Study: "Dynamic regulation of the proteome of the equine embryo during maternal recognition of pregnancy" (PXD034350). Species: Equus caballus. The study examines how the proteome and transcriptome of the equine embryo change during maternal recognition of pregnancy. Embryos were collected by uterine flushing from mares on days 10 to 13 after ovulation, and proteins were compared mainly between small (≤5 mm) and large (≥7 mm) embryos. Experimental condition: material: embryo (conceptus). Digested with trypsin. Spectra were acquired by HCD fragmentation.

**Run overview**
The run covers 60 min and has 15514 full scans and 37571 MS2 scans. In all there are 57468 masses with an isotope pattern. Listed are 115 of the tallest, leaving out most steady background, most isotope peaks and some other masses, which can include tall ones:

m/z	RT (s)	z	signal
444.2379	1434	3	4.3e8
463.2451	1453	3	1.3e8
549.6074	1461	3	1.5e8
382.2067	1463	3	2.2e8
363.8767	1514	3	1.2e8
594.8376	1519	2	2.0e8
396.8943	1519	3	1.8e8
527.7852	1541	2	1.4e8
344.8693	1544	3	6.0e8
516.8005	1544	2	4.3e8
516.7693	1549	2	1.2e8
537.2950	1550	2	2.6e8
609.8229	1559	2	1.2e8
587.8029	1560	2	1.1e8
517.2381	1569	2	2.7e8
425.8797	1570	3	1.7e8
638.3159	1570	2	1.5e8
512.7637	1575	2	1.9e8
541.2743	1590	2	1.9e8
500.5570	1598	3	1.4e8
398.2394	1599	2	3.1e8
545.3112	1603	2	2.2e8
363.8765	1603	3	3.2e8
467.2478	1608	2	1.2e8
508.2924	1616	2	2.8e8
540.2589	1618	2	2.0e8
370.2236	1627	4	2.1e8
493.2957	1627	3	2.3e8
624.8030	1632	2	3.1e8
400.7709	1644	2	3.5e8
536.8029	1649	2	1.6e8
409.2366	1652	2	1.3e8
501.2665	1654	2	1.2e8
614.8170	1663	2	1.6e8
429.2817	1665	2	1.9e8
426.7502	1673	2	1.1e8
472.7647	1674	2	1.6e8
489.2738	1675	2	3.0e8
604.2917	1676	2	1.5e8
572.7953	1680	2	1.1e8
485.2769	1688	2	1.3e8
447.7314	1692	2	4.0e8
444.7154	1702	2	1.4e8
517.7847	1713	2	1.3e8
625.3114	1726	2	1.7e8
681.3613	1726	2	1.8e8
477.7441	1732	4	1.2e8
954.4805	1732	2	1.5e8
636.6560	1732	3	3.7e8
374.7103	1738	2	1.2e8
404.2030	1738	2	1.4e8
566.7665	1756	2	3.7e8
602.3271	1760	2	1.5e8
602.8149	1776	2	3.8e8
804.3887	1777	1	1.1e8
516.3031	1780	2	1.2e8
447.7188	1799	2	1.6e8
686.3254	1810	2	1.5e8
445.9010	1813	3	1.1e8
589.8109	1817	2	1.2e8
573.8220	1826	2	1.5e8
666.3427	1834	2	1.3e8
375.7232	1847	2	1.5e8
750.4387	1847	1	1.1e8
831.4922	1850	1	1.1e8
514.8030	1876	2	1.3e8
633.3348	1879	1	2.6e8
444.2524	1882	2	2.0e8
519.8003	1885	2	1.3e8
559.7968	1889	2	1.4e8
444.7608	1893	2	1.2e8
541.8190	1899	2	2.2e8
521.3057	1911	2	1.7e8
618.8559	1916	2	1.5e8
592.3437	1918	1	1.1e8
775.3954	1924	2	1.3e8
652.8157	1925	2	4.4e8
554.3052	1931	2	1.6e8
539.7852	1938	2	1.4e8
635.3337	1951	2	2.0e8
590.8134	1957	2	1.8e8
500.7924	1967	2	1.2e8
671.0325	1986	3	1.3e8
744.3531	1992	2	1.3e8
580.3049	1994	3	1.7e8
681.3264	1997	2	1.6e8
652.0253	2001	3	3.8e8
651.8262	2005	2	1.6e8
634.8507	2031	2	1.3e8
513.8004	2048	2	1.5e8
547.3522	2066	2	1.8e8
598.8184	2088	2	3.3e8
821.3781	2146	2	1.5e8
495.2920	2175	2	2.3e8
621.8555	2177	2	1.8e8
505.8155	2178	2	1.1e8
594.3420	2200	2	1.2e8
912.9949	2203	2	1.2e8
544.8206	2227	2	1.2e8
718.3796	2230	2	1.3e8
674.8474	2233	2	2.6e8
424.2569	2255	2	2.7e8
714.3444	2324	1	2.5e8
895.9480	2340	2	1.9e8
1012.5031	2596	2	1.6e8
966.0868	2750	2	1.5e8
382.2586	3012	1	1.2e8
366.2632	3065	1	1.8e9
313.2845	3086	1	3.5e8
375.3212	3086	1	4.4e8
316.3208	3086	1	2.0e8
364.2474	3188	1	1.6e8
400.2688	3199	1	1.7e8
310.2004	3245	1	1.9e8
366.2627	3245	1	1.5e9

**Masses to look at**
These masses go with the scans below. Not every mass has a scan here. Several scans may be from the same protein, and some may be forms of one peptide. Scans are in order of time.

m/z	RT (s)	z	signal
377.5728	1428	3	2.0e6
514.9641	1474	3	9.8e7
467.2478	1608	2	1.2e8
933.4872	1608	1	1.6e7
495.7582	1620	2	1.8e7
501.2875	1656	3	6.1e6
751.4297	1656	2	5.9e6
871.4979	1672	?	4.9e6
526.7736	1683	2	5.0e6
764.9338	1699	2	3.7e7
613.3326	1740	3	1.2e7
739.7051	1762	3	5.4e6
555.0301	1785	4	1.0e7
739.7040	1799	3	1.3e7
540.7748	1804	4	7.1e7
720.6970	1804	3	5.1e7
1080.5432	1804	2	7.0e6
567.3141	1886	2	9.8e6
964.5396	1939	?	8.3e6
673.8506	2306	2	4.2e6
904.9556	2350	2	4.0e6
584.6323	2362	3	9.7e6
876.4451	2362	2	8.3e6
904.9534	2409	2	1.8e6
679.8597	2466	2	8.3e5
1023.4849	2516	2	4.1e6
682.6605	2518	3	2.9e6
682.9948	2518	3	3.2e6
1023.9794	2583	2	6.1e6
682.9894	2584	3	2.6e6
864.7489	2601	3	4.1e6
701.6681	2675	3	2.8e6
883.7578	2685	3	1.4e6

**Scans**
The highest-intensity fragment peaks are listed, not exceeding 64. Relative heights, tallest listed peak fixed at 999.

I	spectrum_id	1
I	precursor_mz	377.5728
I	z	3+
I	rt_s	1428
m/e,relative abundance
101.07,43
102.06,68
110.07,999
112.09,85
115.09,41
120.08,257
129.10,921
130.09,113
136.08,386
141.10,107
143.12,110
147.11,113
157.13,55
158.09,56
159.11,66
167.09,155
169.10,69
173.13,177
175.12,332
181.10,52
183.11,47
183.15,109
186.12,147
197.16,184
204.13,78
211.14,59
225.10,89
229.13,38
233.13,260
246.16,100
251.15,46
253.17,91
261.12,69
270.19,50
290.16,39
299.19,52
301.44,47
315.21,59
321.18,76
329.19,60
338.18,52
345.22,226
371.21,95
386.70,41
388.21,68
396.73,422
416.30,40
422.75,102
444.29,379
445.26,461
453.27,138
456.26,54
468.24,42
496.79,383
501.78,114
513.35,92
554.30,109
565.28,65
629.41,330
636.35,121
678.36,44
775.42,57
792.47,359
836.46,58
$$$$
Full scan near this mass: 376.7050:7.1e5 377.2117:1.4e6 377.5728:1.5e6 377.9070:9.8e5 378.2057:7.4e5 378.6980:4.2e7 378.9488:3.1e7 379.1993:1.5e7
Top hit: KIPYK(+57.02)VVAR
Estimated confidence: 0.90
From: UDP-glucose 4-epimerase (GALE, F6SUZ2)
Ion assignments:
* 445.26 = y7^2
* 136.08 = Imm-Y
* 444.29 = y4
* 792.47 = y6
* 175.12 = y1
* 629.41 = y5
* 345.22 = y3
* 246.16 = y2
* 112.09 = Imm-R-NH3
* 315.21 = y5^2
* 158.09 = y1-NH3
* 229.13 = y2-NH3

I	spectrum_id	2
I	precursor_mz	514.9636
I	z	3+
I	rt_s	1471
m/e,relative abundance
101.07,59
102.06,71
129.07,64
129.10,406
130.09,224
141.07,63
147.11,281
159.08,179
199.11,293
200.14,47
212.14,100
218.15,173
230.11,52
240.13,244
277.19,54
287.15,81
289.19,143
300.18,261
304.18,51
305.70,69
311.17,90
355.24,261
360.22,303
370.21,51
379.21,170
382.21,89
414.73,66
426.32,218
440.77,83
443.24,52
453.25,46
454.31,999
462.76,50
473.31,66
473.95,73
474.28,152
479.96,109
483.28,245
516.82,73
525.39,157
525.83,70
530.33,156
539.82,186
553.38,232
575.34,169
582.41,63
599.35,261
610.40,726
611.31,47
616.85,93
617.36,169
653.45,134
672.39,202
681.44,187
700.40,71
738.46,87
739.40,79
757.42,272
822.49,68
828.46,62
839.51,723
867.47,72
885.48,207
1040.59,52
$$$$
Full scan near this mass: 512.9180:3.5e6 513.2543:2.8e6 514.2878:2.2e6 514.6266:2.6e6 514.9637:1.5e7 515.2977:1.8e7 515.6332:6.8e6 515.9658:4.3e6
Top hit: no peptide assigned

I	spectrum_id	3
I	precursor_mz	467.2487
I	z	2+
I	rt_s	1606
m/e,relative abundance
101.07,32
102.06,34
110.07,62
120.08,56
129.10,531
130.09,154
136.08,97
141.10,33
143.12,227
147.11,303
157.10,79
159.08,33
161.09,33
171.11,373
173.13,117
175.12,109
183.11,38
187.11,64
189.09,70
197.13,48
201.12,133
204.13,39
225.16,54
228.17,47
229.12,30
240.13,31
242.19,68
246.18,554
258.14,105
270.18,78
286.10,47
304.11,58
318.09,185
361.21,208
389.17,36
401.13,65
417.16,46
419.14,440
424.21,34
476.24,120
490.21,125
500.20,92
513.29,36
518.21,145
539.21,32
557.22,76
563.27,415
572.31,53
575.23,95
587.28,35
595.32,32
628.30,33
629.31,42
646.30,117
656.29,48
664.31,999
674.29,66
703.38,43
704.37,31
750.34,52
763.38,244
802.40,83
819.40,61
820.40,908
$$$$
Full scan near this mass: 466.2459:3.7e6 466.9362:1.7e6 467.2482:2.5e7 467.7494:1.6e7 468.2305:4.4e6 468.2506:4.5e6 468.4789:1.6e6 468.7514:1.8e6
Top hit: LGVTSDDVK
Estimated confidence: 0.99
From: Malate dehydrogenase (MDH1, A0A9L0S5Z4)
Ion assignments:
* 664.31 = y6
* 820.40 = y8
* 246.18 = y2
* 129.10 = y1-H2O
* 419.14 = int. TSDD
* 563.27 = y5
* 171.11 = b2
* 147.11 = y1
* 763.38 = y7
* 143.12 = a2
* 361.21 = y3
* 318.09 = int. SDD
* 130.09 = y1-NH3
* 201.12 = int. VT
* 476.24 = y4
* 646.30 = y6-H2O
* 173.13 = int. VT-CO
* 258.14 = int. GVT
* 802.40 = y8-H2O
* 157.10 = int. GV
* 270.18 = b3
* 189.09 = int. TS
* 242.19 = a3
* 304.11 = int. TSD
* 228.17 = y2-H2O
* 286.10 = int. TSD-H2O
* 417.16 = int. SDDV
* 183.11 = int. VT-H2O
* 161.09 = int. TS-CO
* 240.13 = int. GVT-H2O

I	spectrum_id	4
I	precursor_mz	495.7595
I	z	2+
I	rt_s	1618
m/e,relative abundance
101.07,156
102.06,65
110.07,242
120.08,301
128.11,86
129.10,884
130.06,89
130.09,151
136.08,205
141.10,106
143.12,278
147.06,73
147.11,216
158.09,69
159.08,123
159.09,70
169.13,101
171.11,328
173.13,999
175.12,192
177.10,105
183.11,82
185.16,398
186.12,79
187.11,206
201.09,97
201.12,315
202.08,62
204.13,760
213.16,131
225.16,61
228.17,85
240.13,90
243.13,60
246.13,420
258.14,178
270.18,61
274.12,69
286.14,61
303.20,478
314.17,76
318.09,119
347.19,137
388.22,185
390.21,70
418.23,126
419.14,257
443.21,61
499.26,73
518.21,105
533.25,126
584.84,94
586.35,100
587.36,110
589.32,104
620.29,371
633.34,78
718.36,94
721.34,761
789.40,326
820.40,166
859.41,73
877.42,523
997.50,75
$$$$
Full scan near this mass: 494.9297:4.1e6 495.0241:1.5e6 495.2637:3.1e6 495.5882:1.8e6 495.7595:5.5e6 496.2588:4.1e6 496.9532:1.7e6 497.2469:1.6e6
Top hit: LGVTSDD(+57.02)VK
Estimated confidence: 0.35
Other contenders: LGVTSDDVK(+57.02) (0.25)
These differ only in where the modification sits.
From: Malate dehydrogenase (MDH1, A0A9L0S5Z4), if the peptide is right
Ion assignments (top candidate):
* 129.10 = y1-H2O
* 721.34 = y6
* 877.42 = y8
* 620.29 = y5
* 171.11 = b2
* 143.12 = a2
* 147.11 = y1
* 258.14 = int. GVT
* 820.40 = y7
* 130.09 = y1-NH3
* 533.25 = y4
* 418.23 = y3
* 240.13 = int. GVT-H2O
* 228.17 = y2-H2O
* 859.41 = y8-H2O
* 270.18 = b3

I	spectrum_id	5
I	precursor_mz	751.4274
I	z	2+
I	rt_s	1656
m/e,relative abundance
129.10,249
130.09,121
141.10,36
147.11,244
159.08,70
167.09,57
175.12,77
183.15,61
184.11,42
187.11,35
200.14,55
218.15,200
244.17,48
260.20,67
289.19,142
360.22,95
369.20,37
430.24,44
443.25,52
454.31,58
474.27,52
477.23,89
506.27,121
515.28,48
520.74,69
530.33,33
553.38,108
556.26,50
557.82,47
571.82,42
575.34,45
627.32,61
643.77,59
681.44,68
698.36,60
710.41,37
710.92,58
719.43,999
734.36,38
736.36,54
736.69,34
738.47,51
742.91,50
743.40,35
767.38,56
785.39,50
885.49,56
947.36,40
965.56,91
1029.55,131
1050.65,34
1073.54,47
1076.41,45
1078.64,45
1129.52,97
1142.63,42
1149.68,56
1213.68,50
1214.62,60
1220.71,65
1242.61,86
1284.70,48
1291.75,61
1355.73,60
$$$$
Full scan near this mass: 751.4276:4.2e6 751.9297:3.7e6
Top hit: RVVVVGAGM(+15.99)SGLAAAK
Estimated confidence: 0.99
From: Amine oxidase (LOC100147151, F7CWC8)
Ion assignments:
* 719.43 = precursor-CH4SO^2
* 129.10 = y1-H2O
* 147.11 = y1
* 218.15 = y2
* 289.19 = y3
* 1029.55 = b11
* 506.27 = b11-H2O^2
* 130.09 = y1-NH3
* 553.38 = b5
* 360.22 = y4
* 965.56 = b11-CH4SO
* 681.44 = b7
* 1220.71 = b14-CH4SO
* 1291.75 = b15-CH4SO
* 454.31 = b4
* 885.49 = b9
* 1149.68 = b13-CH4SO
* 200.14 = y2-H2O
* 443.25 = b9^2
* 738.47 = b8
* 1213.68 = b13
* 742.91 = precursor-NH3^2
* 515.28 = b11^2
* 1284.70 = b14
* 1078.64 = b12-CH4SO
* 1142.63 = b12
* 571.82 = b12^2
* 530.33 = y6

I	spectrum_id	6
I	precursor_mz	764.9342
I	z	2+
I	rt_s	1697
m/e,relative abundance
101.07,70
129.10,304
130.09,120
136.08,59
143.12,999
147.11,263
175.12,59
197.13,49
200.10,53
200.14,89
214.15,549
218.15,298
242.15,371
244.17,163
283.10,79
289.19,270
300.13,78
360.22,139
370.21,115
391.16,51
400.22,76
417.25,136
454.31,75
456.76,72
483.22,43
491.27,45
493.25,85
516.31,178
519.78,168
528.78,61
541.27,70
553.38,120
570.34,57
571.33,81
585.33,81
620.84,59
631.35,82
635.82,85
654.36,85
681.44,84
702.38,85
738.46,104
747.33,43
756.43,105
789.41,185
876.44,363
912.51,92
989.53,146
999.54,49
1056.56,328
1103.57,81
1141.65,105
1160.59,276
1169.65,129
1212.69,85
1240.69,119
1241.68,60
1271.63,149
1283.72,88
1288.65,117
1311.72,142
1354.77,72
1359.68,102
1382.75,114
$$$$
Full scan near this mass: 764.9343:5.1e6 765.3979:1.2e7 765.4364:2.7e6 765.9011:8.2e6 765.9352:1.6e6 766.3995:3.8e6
Top hit: no peptide assigned

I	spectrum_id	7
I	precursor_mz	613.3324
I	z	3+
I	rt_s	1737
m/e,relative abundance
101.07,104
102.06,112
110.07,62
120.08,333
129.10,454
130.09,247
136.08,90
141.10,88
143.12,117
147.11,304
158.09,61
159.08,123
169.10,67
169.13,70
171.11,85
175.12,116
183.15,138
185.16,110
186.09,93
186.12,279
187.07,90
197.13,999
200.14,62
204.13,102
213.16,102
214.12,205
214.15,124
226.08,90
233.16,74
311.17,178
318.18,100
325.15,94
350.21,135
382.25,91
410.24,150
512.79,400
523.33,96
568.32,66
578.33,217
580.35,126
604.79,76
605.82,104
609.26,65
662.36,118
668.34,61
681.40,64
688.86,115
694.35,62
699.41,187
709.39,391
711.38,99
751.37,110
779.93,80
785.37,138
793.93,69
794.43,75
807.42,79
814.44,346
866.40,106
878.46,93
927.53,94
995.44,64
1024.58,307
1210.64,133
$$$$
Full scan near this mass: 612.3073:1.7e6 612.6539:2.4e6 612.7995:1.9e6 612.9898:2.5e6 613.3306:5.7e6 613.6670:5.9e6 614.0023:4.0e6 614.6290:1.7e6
Top hit: KATC(+57.02)LLGRSIGLAYEGK isolated at M+1
Estimated confidence: 0.55
From: Follistatin (FST, O62650), if the peptide is right
Ion assignments:
* 129.10 = y1-H2O
* 147.11 = y1
* 186.12 = y2-H2O
* 130.09 = y1-NH3
* 102.06 = Imm-E
* 204.13 = y2
* 136.08 = Imm-Y
* 200.14 = b2

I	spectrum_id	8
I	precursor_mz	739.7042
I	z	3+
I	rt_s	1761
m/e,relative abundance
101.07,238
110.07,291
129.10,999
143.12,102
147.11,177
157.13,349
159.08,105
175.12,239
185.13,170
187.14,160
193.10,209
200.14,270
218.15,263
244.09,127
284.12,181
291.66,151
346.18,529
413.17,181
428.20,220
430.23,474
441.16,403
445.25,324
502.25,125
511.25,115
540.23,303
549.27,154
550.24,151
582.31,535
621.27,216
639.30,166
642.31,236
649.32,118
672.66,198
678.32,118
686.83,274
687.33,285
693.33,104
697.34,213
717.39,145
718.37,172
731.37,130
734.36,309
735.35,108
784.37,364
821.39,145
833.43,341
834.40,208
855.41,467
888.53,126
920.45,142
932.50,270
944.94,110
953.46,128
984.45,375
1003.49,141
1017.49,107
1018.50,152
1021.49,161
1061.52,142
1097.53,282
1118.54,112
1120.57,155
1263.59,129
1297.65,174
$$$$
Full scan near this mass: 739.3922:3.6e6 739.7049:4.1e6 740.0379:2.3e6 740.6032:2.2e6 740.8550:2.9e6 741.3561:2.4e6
Top hit: unassigned

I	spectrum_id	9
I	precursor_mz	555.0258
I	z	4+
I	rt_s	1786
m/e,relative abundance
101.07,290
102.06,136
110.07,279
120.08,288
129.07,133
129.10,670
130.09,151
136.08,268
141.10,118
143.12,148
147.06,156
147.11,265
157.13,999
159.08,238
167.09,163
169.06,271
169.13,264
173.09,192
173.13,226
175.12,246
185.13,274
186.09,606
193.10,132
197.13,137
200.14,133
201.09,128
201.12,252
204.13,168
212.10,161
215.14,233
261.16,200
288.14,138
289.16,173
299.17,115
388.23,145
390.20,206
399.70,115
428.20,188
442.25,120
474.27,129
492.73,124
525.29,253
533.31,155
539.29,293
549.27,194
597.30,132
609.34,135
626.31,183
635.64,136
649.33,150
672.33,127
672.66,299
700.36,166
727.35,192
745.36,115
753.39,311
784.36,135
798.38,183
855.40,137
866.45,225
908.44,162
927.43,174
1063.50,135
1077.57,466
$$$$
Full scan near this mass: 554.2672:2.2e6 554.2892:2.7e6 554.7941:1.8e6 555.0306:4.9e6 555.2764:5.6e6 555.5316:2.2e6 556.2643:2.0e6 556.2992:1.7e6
Top hit: ALQDAGHQVTVLE(+57.02)ASDHVGGR
Estimated confidence: 0.30
From: Amine oxidase (LOC100147151, F7CWC8), if the peptide is right
Ion assignments:
* 157.13 = a2
* 101.07 = Imm-Q
* 110.07 = Imm-H
* 185.13 = b2
* 525.29 = y5
* 175.12 = y1
* 549.27 = y10^2
* 727.35 = y7
* 798.38 = y8
* 289.16 = y3
* 649.33 = y12^2
* 388.23 = y4
* 635.64 = y18^3
* 597.30 = y17^3
* 492.73 = y9^2
* 399.70 = y8^2

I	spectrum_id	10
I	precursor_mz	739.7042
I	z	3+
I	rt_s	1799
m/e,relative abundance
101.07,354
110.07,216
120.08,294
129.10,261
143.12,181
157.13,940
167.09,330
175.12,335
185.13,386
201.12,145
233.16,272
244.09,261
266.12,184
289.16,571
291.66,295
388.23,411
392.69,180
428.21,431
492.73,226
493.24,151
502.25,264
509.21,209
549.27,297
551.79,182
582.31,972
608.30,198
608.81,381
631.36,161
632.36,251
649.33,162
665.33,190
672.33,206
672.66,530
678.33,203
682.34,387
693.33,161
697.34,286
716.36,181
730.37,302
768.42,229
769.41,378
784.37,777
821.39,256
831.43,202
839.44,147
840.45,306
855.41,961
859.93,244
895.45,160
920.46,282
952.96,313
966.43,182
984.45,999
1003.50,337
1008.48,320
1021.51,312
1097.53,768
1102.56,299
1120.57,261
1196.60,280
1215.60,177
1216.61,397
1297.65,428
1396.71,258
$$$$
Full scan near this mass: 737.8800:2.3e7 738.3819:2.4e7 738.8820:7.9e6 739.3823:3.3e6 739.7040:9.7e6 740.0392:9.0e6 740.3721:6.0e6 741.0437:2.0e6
Top hit: ALQDAGHQVTVLEASDH(+57.02)VGGR
Estimated confidence: 0.90
From: Amine oxidase (LOC100147151, F7CWC8)
Ion assignments:
* 984.45 = y9
* 582.31 = y5
* 855.41 = y8
* 157.13 = a2
* 784.37 = y7
* 1097.53 = y10
* 289.16 = y3
* 1297.65 = y12
* 388.23 = y4
* 185.13 = b2
* 101.07 = Imm-Q
* 1003.50 = b10-H2O
* 175.12 = y1
* 1008.48 = y19-NH3^2
* 952.96 = y18^2
* 1021.51 = b10
* 1102.56 = b11-H2O
* 549.27 = y10^2
* 291.66 = y5^2
* 697.34 = y6
* 920.46 = b9
* 1196.60 = y11
* 502.25 = b10-H2O^2
* 1120.57 = b11
* 244.09 = int. QD
* 1396.71 = y13
* 821.39 = b8
* 859.93 = y16^2
* 492.73 = y9^2
* 110.07 = Imm-H
* 678.33 = y19^3
* 831.43 = y15^2
* 665.33 = a7
* 266.12 = int. HQ
* 551.79 = b11-H2O^2
* 966.43 = y9-H2O
* 392.69 = y7^2
* 649.33 = y12^2
* 693.33 = b7
* 895.45 = y17^2
* 201.12 = int. VT

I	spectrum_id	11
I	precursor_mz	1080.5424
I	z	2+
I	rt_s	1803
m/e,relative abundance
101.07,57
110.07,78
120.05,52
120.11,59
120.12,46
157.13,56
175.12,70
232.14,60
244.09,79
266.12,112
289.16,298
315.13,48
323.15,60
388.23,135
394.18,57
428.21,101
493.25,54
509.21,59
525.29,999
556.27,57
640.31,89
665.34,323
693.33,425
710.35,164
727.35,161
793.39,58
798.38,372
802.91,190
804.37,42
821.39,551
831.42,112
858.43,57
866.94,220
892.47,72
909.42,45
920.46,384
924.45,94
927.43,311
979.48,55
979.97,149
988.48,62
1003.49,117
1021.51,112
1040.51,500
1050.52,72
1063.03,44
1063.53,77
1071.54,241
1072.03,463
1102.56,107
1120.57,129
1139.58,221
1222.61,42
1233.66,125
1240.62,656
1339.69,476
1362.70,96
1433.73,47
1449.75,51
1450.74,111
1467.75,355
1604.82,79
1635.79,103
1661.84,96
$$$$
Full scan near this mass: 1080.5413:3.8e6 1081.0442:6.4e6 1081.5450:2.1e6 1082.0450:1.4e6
Relative to scan 10, the neutral mass is about 57.02 Da lighter. Recurring here: that scan's b7, b8, b9, b10, b11, y1, y3 and y4. Shifted by that mass: scan 10's y5 to 525.29, y6 to 640.31, y7 to 727.35, y8 to 798.38, y9 to 927.43.
Top hit: ALQDAGHQVTVLEASDHVGGR
Estimated confidence: 0.99
From: Amine oxidase (LOC100147151, F7CWC8)
Ion assignments:
* 525.29 = y5
* 1240.62 = y12
* 821.39 = b8
* 1040.51 = y10
* 1339.69 = y13
* 1072.03 = precursor-NH3^2
* 693.33 = b7
* 920.46 = b9
* 798.38 = y8
* 1467.75 = y14
* 665.34 = a7
* 927.43 = y9
* 289.16 = y3
* 1071.54 = precursor-H2O^2
* 1139.58 = y11
* 866.94 = y17^2
* 802.91 = y15^2
* 727.35 = y7
* 979.97 = y19-NH3^2
* 388.23 = y4
* 1120.57 = b11
* 1233.66 = b12
* 1003.49 = b10-H2O
* 831.42 = y16^2
* 266.12 = int. HQ
* 1021.51 = b10
* 1450.74 = y14-NH3
* 1102.56 = b11-H2O
* 1635.79 = b16
* 428.21 = b4
* 1661.84 = y16
* 1362.70 = b13
* 924.45 = y18^2
* 640.31 = y6
* 1604.82 = y15
* 244.09 = int. QD
* 110.07 = Imm-H
* 892.47 = a9
* 175.12 = y1
* 988.48 = y19^2
* 323.15 = int. GHQ
* 232.14 = y2
* 793.39 = a8
* 556.27 = b6
* 858.43 = y17-NH3^2
* 101.07 = Imm-Q
* 394.18 = int. AGHQ
* 157.13 = a2
* 979.48 = y19-H2O^2
* 1449.75 = y14-H2O
* 315.13 = int. QDA
* 1433.73 = b14
* 909.42 = y9-H2O
* 1222.61 = y12-H2O
* 804.37 = b8-NH3

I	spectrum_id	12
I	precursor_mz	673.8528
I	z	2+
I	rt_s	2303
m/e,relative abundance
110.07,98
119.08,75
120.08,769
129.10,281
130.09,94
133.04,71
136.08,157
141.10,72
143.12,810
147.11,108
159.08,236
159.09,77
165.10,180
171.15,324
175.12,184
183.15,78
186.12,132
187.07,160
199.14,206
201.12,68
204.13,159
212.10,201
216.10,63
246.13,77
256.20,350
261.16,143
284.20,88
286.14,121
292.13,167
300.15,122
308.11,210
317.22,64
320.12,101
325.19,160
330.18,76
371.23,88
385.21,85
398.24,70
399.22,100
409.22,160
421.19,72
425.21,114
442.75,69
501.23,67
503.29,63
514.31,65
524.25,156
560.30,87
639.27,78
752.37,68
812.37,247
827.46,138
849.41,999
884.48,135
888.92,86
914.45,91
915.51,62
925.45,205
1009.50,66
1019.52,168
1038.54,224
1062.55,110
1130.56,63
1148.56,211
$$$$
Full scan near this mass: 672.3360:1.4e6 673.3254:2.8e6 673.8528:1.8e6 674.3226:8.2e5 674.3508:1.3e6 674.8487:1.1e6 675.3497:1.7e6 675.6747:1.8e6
Top hit: VVEGLPIN(+0.98)DFSR
Estimated confidence: 0.99
From: Malate dehydrogenase (MDH1, A0A9L0S5Z4)
Ion assignments:
* 849.41 = y7
* 120.08 = Imm-F
* 171.15 = a2
* 1148.56 = y10
* 199.14 = b2
* 175.12 = y1
* 1019.52 = y9
* 409.22 = y3
* 524.25 = y4
* 300.15 = int. EGL
* 286.14 = int. VEG
* 425.21 = y7^2
* 399.22 = int. VEGL
* 385.21 = b4
* 639.27 = y5
* 1130.56 = y10-H2O

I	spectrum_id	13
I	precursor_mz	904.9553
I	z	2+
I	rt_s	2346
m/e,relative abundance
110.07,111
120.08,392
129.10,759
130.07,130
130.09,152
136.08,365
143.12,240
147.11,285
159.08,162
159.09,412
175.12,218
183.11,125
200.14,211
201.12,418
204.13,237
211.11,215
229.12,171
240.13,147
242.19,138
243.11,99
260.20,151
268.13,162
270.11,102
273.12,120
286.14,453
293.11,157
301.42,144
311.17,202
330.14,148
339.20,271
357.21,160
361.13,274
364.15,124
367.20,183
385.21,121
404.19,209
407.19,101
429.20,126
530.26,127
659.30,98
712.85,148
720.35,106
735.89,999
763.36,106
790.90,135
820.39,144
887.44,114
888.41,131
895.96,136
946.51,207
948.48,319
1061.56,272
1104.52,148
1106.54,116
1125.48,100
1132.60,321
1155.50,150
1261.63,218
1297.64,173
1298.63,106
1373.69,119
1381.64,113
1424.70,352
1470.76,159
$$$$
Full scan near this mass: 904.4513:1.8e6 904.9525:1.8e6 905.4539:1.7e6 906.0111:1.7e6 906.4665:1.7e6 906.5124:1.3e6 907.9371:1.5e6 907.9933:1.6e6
Top hit: EVGVYEALKD(+57.02)DSWLK
Estimated confidence: 0.30
Other contenders: EVGVYEALKDD(+57.02)SWLK (0.30); EVGVYEALK(+57.02)DDSWLK (0.15)
These differ only in where the modification sits.
From: Malate dehydrogenase (MDH1, A0A9L0S5Z4), if the peptide is right
Ion assignments (top candidate):
* 129.10 = y1-H2O
* 286.14 = b3
* 201.12 = a2
* 159.09 = Imm-W
* 136.08 = Imm-Y
* 1424.70 = y11
* 1132.60 = y9
* 948.48 = y7
* 147.11 = y1
* 1061.56 = y8
* 1261.63 = y10
* 211.11 = b2-H2O
* 367.20 = b4-H2O
* 229.12 = b2
* 268.13 = b3-H2O
* 357.21 = a4
* 293.11 = int. YE
* 130.09 = y1-NH3
* 260.20 = y2
* 712.85 = y11^2
* 820.39 = y6
* 242.19 = y2-H2O
* 895.96 = precursor-H2O^2
* 790.90 = y13^2
* 530.26 = b5-H2O
* 364.15 = int. YEA
* 385.21 = b4
* 659.30 = b6-H2O

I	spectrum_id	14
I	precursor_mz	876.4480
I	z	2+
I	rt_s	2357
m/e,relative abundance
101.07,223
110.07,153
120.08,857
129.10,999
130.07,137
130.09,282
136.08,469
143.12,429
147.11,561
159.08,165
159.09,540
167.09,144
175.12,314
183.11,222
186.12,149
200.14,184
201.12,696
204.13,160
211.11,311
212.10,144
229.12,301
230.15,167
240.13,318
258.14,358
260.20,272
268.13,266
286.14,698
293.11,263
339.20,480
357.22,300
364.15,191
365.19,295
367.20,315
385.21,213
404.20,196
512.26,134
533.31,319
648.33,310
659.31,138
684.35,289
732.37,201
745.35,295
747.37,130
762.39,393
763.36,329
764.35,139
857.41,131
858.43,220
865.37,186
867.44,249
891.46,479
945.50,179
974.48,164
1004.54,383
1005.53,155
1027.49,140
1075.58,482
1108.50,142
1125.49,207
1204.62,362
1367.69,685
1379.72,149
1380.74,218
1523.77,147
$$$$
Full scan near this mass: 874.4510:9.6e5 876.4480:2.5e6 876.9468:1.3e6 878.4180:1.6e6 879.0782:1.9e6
Top hit: EVGVYEALKDDSWLK
Estimated confidence: 0.99
From: Malate dehydrogenase (MDH1, A0A9L0S5Z4)
Ion assignments:
* 129.10 = y1-H2O
* 286.14 = b3
* 201.12 = a2
* 1367.69 = y11
* 147.11 = y1
* 159.09 = Imm-W
* 1075.58 = y9
* 891.46 = y7
* 136.08 = Imm-Y
* 762.39 = y13^2
* 1004.54 = y8
* 1204.62 = y10
* 258.14 = a3
* 763.36 = y6
* 533.31 = y4
* 367.20 = b4-H2O
* 211.11 = b2-H2O
* 648.33 = y5
* 229.12 = b2
* 745.35 = y6-H2O
* 684.35 = y11^2
* 130.09 = y1-NH3
* 260.20 = y2
* 268.13 = b3-H2O
* 293.11 = int. YE
* 867.44 = precursor-H2O^2
* 385.21 = b4
* 364.15 = int. YEA
* 1523.77 = y13

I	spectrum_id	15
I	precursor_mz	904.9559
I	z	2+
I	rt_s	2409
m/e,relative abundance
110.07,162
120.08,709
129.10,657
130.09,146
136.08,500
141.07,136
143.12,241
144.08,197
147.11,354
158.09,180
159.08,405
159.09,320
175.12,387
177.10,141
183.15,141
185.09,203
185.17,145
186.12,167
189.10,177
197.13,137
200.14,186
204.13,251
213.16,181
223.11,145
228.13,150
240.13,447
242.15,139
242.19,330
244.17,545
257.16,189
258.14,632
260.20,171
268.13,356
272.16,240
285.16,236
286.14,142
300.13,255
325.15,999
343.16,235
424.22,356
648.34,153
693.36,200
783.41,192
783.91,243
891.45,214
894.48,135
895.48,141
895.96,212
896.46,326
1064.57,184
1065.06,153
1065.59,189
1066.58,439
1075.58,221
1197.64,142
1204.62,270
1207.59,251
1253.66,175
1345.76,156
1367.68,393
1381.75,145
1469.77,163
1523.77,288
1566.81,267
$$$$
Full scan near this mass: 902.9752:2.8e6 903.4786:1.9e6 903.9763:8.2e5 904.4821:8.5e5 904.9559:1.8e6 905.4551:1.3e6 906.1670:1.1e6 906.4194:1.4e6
Against scan 14, the neutral mass is about 57.02 Da heavier. Recurring here: scan 14's y1, y2, y5, y7, y9, y10, y11 and y13. Shifted by that mass: scan 14's b2 to 286.14, b3 to 343.16.
Top hit: E(+57.02)VGVYEALKDDSWLK
Estimated confidence: 0.65
From: Malate dehydrogenase (MDH1, A0A9L0S5Z4), if the peptide is right
Ion assignments:
* 325.15 = b3-H2O
* 129.10 = y1-H2O
* 258.14 = a2
* 136.08 = Imm-Y
* 159.08 = a1
* 1367.68 = y11
* 424.22 = b4-H2O
* 268.13 = b2-H2O
* 147.11 = y1
* 242.19 = y2-H2O
* 896.46 = precursor-H2O^2 13C
* 159.09 = Imm-W
* 1523.77 = y13
* 1204.62 = y10
* 343.16 = b3
* 1075.58 = y9
* 891.45 = y7
* 895.96 = precursor-H2O^2
* 260.20 = y2
* 648.34 = y5
* 130.09 = y1-NH3
* 286.14 = b2

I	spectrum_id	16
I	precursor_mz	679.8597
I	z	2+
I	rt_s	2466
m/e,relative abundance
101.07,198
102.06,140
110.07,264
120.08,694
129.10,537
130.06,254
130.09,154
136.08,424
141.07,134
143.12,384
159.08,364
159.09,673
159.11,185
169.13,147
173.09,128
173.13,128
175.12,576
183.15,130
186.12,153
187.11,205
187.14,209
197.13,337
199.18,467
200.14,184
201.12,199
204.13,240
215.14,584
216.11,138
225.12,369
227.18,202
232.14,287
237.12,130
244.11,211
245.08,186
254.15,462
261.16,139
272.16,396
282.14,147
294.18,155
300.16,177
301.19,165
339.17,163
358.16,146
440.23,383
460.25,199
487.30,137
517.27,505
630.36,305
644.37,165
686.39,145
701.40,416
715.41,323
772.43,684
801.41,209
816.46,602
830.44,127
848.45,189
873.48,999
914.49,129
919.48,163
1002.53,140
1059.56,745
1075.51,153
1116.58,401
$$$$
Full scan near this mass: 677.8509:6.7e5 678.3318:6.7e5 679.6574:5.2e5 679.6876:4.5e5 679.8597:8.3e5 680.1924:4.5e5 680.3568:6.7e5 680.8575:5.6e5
Top hit: ELGWTAALGLD(+57.02)R
Estimated confidence: 0.70
From: UDP-glucose 4-epimerase (GALE, F6SUZ2), if the peptide is right
Ion assignments:
* 873.48 = y8
* 1059.56 = y9
* 772.43 = y7
* 159.09 = Imm-W
* 215.14 = a2
* 175.12 = y1
* 517.27 = y4
* 701.40 = y6
* 1116.58 = y10
* 272.16 = a3
* 225.12 = b2-H2O
* 630.36 = y5
* 460.25 = y3
* 300.16 = b3
* 282.14 = b3-H2O
* 102.06 = a1

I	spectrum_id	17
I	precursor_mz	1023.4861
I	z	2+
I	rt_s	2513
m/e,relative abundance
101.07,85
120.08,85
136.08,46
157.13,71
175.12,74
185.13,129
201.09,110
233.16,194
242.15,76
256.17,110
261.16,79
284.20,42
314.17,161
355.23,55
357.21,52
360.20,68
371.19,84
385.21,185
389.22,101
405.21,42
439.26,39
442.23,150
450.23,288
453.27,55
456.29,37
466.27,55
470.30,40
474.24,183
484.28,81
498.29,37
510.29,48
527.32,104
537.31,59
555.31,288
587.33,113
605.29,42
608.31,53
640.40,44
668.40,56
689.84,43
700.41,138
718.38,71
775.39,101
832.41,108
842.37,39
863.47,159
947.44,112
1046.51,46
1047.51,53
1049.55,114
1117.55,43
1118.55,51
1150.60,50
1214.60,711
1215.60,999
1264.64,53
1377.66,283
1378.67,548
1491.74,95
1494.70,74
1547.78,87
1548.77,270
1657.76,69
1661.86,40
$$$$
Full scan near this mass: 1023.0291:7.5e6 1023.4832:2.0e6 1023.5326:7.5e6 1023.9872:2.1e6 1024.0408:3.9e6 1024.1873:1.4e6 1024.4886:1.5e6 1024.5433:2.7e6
Top hit: FIQYDDNTWYLINGQR
Estimated confidence: 0.99
From: Amine oxidase (LOC100147151, F7CWC8)
Ion assignments:
* 233.16 = a2
* 474.24 = y4
* 863.47 = y7
* 700.41 = y6
* 1049.55 = y8
* 587.33 = y5
* 389.22 = b3
* 101.07 = Imm-Q
* 120.08 = Imm-F
* 261.16 = b2
* 175.12 = y1
* 1494.70 = y12
* 1657.76 = y13
* 360.20 = y3
* 1264.64 = y10
* 1150.60 = y9
* 136.08 = Imm-Y
* 405.21 = int. IQY

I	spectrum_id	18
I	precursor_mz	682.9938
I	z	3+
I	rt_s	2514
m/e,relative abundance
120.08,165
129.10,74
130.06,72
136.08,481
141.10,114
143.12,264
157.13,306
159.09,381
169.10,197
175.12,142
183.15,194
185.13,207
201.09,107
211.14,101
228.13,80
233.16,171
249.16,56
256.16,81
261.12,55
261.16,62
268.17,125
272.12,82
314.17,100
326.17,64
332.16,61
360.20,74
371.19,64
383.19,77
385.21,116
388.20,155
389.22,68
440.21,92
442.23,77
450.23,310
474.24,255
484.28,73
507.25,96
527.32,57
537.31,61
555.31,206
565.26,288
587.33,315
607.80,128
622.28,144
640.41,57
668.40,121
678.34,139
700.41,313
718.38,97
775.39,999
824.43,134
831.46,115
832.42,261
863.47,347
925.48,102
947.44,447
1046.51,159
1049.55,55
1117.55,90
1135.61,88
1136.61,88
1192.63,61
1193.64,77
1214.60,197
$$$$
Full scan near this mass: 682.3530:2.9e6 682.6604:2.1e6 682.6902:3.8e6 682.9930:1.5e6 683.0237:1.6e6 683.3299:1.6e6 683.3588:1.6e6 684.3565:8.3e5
Top hit: FIQYDDNTWYLINGQR isolated at M+1
Estimated confidence: 0.90
Other contenders: FIQYDDN(+0.98)TWYLINGQR (0.05)
Either deamidation, or the instrument picked a heavier isotope.
From: Amine oxidase (LOC100147151, F7CWC8)
Ion assignments (top candidate):
* 136.08 = Imm-Y
* 159.09 = Imm-W
* 863.47 = y7
* 587.33 = y5
* 700.41 = y6
* 474.24 = y4
* 233.16 = a2
* 120.08 = Imm-F
* 175.12 = y1
* 360.20 = y3
* 389.22 = b3
* 261.16 = b2
* 1049.55 = y8

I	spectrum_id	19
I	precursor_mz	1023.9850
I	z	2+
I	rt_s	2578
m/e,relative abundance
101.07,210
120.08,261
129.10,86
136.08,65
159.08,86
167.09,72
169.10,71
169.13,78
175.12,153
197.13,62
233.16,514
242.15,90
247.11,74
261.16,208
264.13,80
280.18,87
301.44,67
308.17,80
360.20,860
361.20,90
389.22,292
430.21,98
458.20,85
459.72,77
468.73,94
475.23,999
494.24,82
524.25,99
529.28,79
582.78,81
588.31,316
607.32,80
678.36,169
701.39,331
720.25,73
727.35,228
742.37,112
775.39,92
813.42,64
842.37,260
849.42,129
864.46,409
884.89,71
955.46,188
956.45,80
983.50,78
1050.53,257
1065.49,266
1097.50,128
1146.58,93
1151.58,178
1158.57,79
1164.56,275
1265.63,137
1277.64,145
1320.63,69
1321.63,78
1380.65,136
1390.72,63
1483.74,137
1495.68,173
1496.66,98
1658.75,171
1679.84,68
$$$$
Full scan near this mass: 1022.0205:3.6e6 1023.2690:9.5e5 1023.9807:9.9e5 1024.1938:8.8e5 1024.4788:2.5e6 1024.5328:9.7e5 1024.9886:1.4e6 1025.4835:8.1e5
Relative to scan 17, this peptide measures about 1.00 Da heavier. Shared peaks include that scan's b2, b3, y1 and y3. Moved by the same mass: that scan's y6 to 701.39, y7 to 864.46, y8 to 1050.53, y9 to 1151.58, y10 to 1265.63.
Top hit: FIQYDDNTWYLIN(+0.98)GQR
Estimated confidence: 0.99
From: Amine oxidase (LOC100147151, F7CWC8)
Ion assignments:
* 475.23 = y4
* 360.20 = y3
* 233.16 = a2
* 864.46 = y7
* 701.39 = y6
* 588.31 = y5
* 389.22 = b3
* 120.08 = Imm-F
* 1050.53 = y8
* 101.07 = Imm-Q
* 261.16 = b2
* 1151.58 = y9
* 1495.68 = y12
* 1658.75 = y13
* 175.12 = y1
* 1265.63 = y10
* 1380.65 = y11
* 242.15 = int. IQ
* 458.20 = y4-NH3
* 884.89 = y14-H2O^2
* 136.08 = Imm-Y

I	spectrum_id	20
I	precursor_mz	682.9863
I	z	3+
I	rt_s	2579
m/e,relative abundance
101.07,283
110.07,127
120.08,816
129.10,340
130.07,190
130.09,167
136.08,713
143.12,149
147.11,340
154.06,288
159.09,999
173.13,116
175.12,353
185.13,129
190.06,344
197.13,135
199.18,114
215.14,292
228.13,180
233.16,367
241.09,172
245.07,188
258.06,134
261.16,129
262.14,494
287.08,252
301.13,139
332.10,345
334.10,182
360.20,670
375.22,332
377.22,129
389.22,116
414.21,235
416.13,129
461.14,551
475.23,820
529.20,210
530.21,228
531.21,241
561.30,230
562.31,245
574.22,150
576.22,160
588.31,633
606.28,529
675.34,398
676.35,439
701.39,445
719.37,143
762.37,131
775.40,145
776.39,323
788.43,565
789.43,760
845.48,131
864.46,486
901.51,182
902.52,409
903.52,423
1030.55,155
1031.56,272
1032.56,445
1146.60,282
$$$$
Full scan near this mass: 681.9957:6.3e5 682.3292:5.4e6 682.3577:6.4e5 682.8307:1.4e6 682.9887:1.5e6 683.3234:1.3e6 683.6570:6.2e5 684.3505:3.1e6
Same neutral mass as scan 19, in a different charge state and at about the same time. The peaks in common include that scan's b2, b3, y1, y3, y4, y5, y6 and y7.
Top hit: FIQYDDNTWYLIN(+0.98)GQR
Estimated confidence: 0.99
From: Amine oxidase (LOC100147151, F7CWC8)
Ion assignments:
* 159.09 = Imm-W
* 475.23 = y4
* 120.08 = Imm-F
* 136.08 = Imm-Y
* 360.20 = y3
* 588.31 = y5
* 864.46 = y7
* 701.39 = y6
* 233.16 = a2
* 175.12 = y1
* 101.07 = Imm-Q
* 261.16 = b2
* 389.22 = b3

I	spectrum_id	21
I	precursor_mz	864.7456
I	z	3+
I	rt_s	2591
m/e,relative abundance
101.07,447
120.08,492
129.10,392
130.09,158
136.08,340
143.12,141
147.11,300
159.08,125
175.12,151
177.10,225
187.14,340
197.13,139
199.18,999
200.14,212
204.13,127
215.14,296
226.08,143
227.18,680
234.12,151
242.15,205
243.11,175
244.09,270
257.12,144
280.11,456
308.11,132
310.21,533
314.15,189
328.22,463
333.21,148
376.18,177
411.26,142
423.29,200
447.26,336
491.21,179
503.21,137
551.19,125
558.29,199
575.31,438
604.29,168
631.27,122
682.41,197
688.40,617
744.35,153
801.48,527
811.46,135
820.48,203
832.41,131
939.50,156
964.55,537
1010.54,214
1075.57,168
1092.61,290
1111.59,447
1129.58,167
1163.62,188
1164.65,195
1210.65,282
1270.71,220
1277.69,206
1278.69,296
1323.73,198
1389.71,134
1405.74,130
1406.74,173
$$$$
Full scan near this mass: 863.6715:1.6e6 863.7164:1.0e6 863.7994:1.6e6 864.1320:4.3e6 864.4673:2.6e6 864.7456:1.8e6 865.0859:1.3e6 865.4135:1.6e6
Top hit: C(+57.02)FQDPEYESILVTAQEGLHISR
Estimated confidence: 0.90
From: Amine oxidase (LOC100147151, F7CWC8)
Ion assignments:
* 120.08 = Imm-F
* 280.11 = a2
* 101.07 = Imm-Q
* 1111.59 = y10
* 136.08 = Imm-Y
* 1210.65 = y11
* 1010.54 = y9
* 1323.73 = y12
* 682.41 = y6
* 939.50 = y8
* 175.12 = y1
* 308.11 = b2
* 551.19 = b4

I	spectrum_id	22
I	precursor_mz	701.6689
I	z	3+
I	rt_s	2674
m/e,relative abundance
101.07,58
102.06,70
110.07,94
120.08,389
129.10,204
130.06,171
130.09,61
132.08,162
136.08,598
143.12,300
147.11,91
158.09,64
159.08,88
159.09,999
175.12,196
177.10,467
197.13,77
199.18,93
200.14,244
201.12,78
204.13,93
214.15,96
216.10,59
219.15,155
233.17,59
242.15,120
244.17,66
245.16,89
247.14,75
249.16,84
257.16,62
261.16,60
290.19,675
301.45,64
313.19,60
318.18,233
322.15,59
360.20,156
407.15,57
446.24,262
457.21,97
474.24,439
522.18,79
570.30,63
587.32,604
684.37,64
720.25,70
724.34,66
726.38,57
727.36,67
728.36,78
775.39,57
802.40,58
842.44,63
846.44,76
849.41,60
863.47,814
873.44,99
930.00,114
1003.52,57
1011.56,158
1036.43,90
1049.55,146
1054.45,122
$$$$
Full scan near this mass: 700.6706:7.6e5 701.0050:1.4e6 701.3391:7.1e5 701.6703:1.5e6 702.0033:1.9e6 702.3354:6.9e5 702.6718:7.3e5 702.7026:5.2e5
Against scan 17, the neutral mass is about 57.03 Da heavier. The peaks in common include that scan's y1, y3, y4, y5, y7 and y8. Shifted by that mass: that scan's b2 to 318.18, b3 to 446.24.
Top hit: (+57.02)-FIQYDDNTWYLINGQR
Estimated confidence: 0.65
From: Amine oxidase (LOC100147151, F7CWC8), if the peptide is right
Ion assignments:
* 159.09 = Imm-W
* 863.47 = y7
* 290.19 = a2
* 587.32 = y5
* 136.08 = Imm-Y
* 177.10 = a1
* 474.24 = y4
* 120.08 = Imm-F
* 446.24 = b3
* 318.18 = b2
* 175.12 = y1
* 360.20 = y3
* 1049.55 = y8
* 1054.45 = b8
* 242.15 = int. IQ
* 457.21 = y4-NH3
* 214.15 = int. IQ-CO
* 1036.43 = b8-H2O
* 522.18 = int. QYDD
* 846.44 = y7-NH3
* 724.34 = b5
* 158.09 = y1-NH3
* 570.30 = y5-NH3
* 216.10 = int. NT
* 101.07 = Imm-Q
* 407.15 = int. QYD

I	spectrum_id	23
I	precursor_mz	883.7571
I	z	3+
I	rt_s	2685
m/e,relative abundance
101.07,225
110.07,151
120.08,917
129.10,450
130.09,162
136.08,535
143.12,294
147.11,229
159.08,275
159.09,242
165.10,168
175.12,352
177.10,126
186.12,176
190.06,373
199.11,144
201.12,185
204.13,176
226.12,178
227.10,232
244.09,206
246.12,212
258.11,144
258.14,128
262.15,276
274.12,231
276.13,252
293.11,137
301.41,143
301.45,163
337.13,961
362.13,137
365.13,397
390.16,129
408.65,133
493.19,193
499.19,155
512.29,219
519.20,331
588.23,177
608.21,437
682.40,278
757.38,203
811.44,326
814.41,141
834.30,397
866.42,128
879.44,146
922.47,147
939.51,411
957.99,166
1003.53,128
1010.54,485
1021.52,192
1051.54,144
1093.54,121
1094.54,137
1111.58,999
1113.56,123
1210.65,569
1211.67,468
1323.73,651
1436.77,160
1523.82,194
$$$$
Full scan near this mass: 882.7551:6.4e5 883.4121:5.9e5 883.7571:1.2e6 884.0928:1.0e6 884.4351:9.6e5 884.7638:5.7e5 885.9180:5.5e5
Against scan 21, the neutral mass is about 57.03 Da heavier. Recurring here: that scan's y1, y6, y8, y9, y10, y11 and y12.
Top hit: (+57.02)-C(+57.02)FQDPEYESILVTAQEGLHISR
Estimated confidence: 0.75
From: Amine oxidase (LOC100147151, F7CWC8), if the peptide is right
Ion assignments:
* 1111.58 = y10
* 337.13 = a2
* 120.08 = Imm-F
* 1323.73 = y12
* 1210.65 = y11
* 136.08 = Imm-Y
* 1010.54 = y9
* 608.21 = b4
* 939.51 = y8
* 834.30 = b6
* 365.13 = b2
* 190.06 = a1
* 175.12 = y1
* 519.20 = int. PEYE
* 811.44 = y7
* 682.40 = y6
* 262.15 = y2
* 276.13 = int. FQ
* 227.10 = int. PE
* 101.07 = Imm-Q
* 512.29 = y4
* 244.09 = int. QD
* 493.19 = b3
* 1021.52 = y18^2
* 201.12 = int. SI
* 110.07 = Imm-H
* 922.47 = y8-NH3
* 258.11 = int. QE
* 199.11 = int. PE-CO
* 1094.54 = y10-NH3
* 293.11 = int. EY
* 390.16 = int. PEY

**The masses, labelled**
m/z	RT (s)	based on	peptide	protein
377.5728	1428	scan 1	KIPYK(+57.02)VVAR	GALE
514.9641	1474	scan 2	no label	-
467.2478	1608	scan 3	LGVTSDDVK	MDH1
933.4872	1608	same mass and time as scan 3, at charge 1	LGVTSDDVK	MDH1
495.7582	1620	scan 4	LGVTSDD(+57.02)VK (only a guess)	MDH1, if the peptide is right
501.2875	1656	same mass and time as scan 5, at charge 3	RVVVVGAGM(+15.99)SGLAAAK	Amine oxidase (F7CWC8)
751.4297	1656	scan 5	RVVVVGAGM(+15.99)SGLAAAK	Amine oxidase (F7CWC8)
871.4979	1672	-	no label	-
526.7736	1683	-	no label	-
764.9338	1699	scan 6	no label	-
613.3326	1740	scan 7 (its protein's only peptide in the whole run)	KATC(+57.02)LLGRSIGLAYEGK isolated at M+1 (uncertain)	FST, if the peptide is right (rests on one peptide)
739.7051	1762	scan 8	no label	-
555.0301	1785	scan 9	ALQDAGHQVTVLE(+57.02)ASDHVGGR (only a guess)	Amine oxidase (F7CWC8), if the peptide is right
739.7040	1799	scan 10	ALQDAGHQVTVLEASDH(+57.02)VGGR	Amine oxidase (F7CWC8)
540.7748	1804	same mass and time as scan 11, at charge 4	ALQDAGHQVTVLEASDHVGGR	Amine oxidase (F7CWC8)
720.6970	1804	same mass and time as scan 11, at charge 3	ALQDAGHQVTVLEASDHVGGR	Amine oxidase (F7CWC8)
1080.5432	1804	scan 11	ALQDAGHQVTVLEASDHVGGR	Amine oxidase (F7CWC8)
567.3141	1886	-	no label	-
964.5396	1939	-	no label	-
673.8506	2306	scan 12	VVEGLPIN(+0.98)DFSR	MDH1
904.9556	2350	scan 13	EVGVYEALKD(+57.02)DSWLK (only a guess)	MDH1, if the peptide is right
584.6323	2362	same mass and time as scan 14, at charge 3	EVGVYEALKDDSWLK	MDH1
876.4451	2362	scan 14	EVGVYEALKDDSWLK	MDH1
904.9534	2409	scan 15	E(+57.02)VGVYEALKDDSWLK (uncertain)	MDH1, if the peptide is right
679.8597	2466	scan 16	ELGWTAALGLD(+57.02)R (uncertain)	GALE, if the peptide is right
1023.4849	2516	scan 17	FIQYDDNTWYLINGQR	Amine oxidase (F7CWC8)
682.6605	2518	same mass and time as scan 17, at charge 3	FIQYDDNTWYLINGQR	Amine oxidase (F7CWC8)
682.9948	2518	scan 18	FIQYDDNTWYLINGQR isolated at M+1	Amine oxidase (F7CWC8)
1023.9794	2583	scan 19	FIQYDDNTWYLIN(+0.98)GQR	Amine oxidase (F7CWC8)
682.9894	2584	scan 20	FIQYDDNTWYLIN(+0.98)GQR	Amine oxidase (F7CWC8)
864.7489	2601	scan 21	C(+57.02)FQDPEYESILVTAQEGLHISR	Amine oxidase (F7CWC8)
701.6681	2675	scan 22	(+57.02)-FIQYDDNTWYLINGQR (uncertain)	Amine oxidase (F7CWC8), if the peptide is right
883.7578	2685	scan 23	(+57.02)-C(+57.02)FQDPEYESILVTAQEGLHISR (uncertain)	Amine oxidase (F7CWC8), if the peptide is right

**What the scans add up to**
- Scans 3, 12 and 14: 3 peptides of Malate dehydrogenase (MDH1, A0A9L0S5Z4). These scans cover residues 189-197, 224-238 and 317-328 of its 352 residues. Scans 4, 13 and 15 may belong here too.
- Scans 5, 10, 11, 17, 18, 19, 20 and 21: 4 peptides of Amine oxidase (LOC100147151, F7CWC8). These scans cover residues 34-55, 59-95 and 136-151 of its 530 residues. Scans 9, 22 and 23 may belong here too.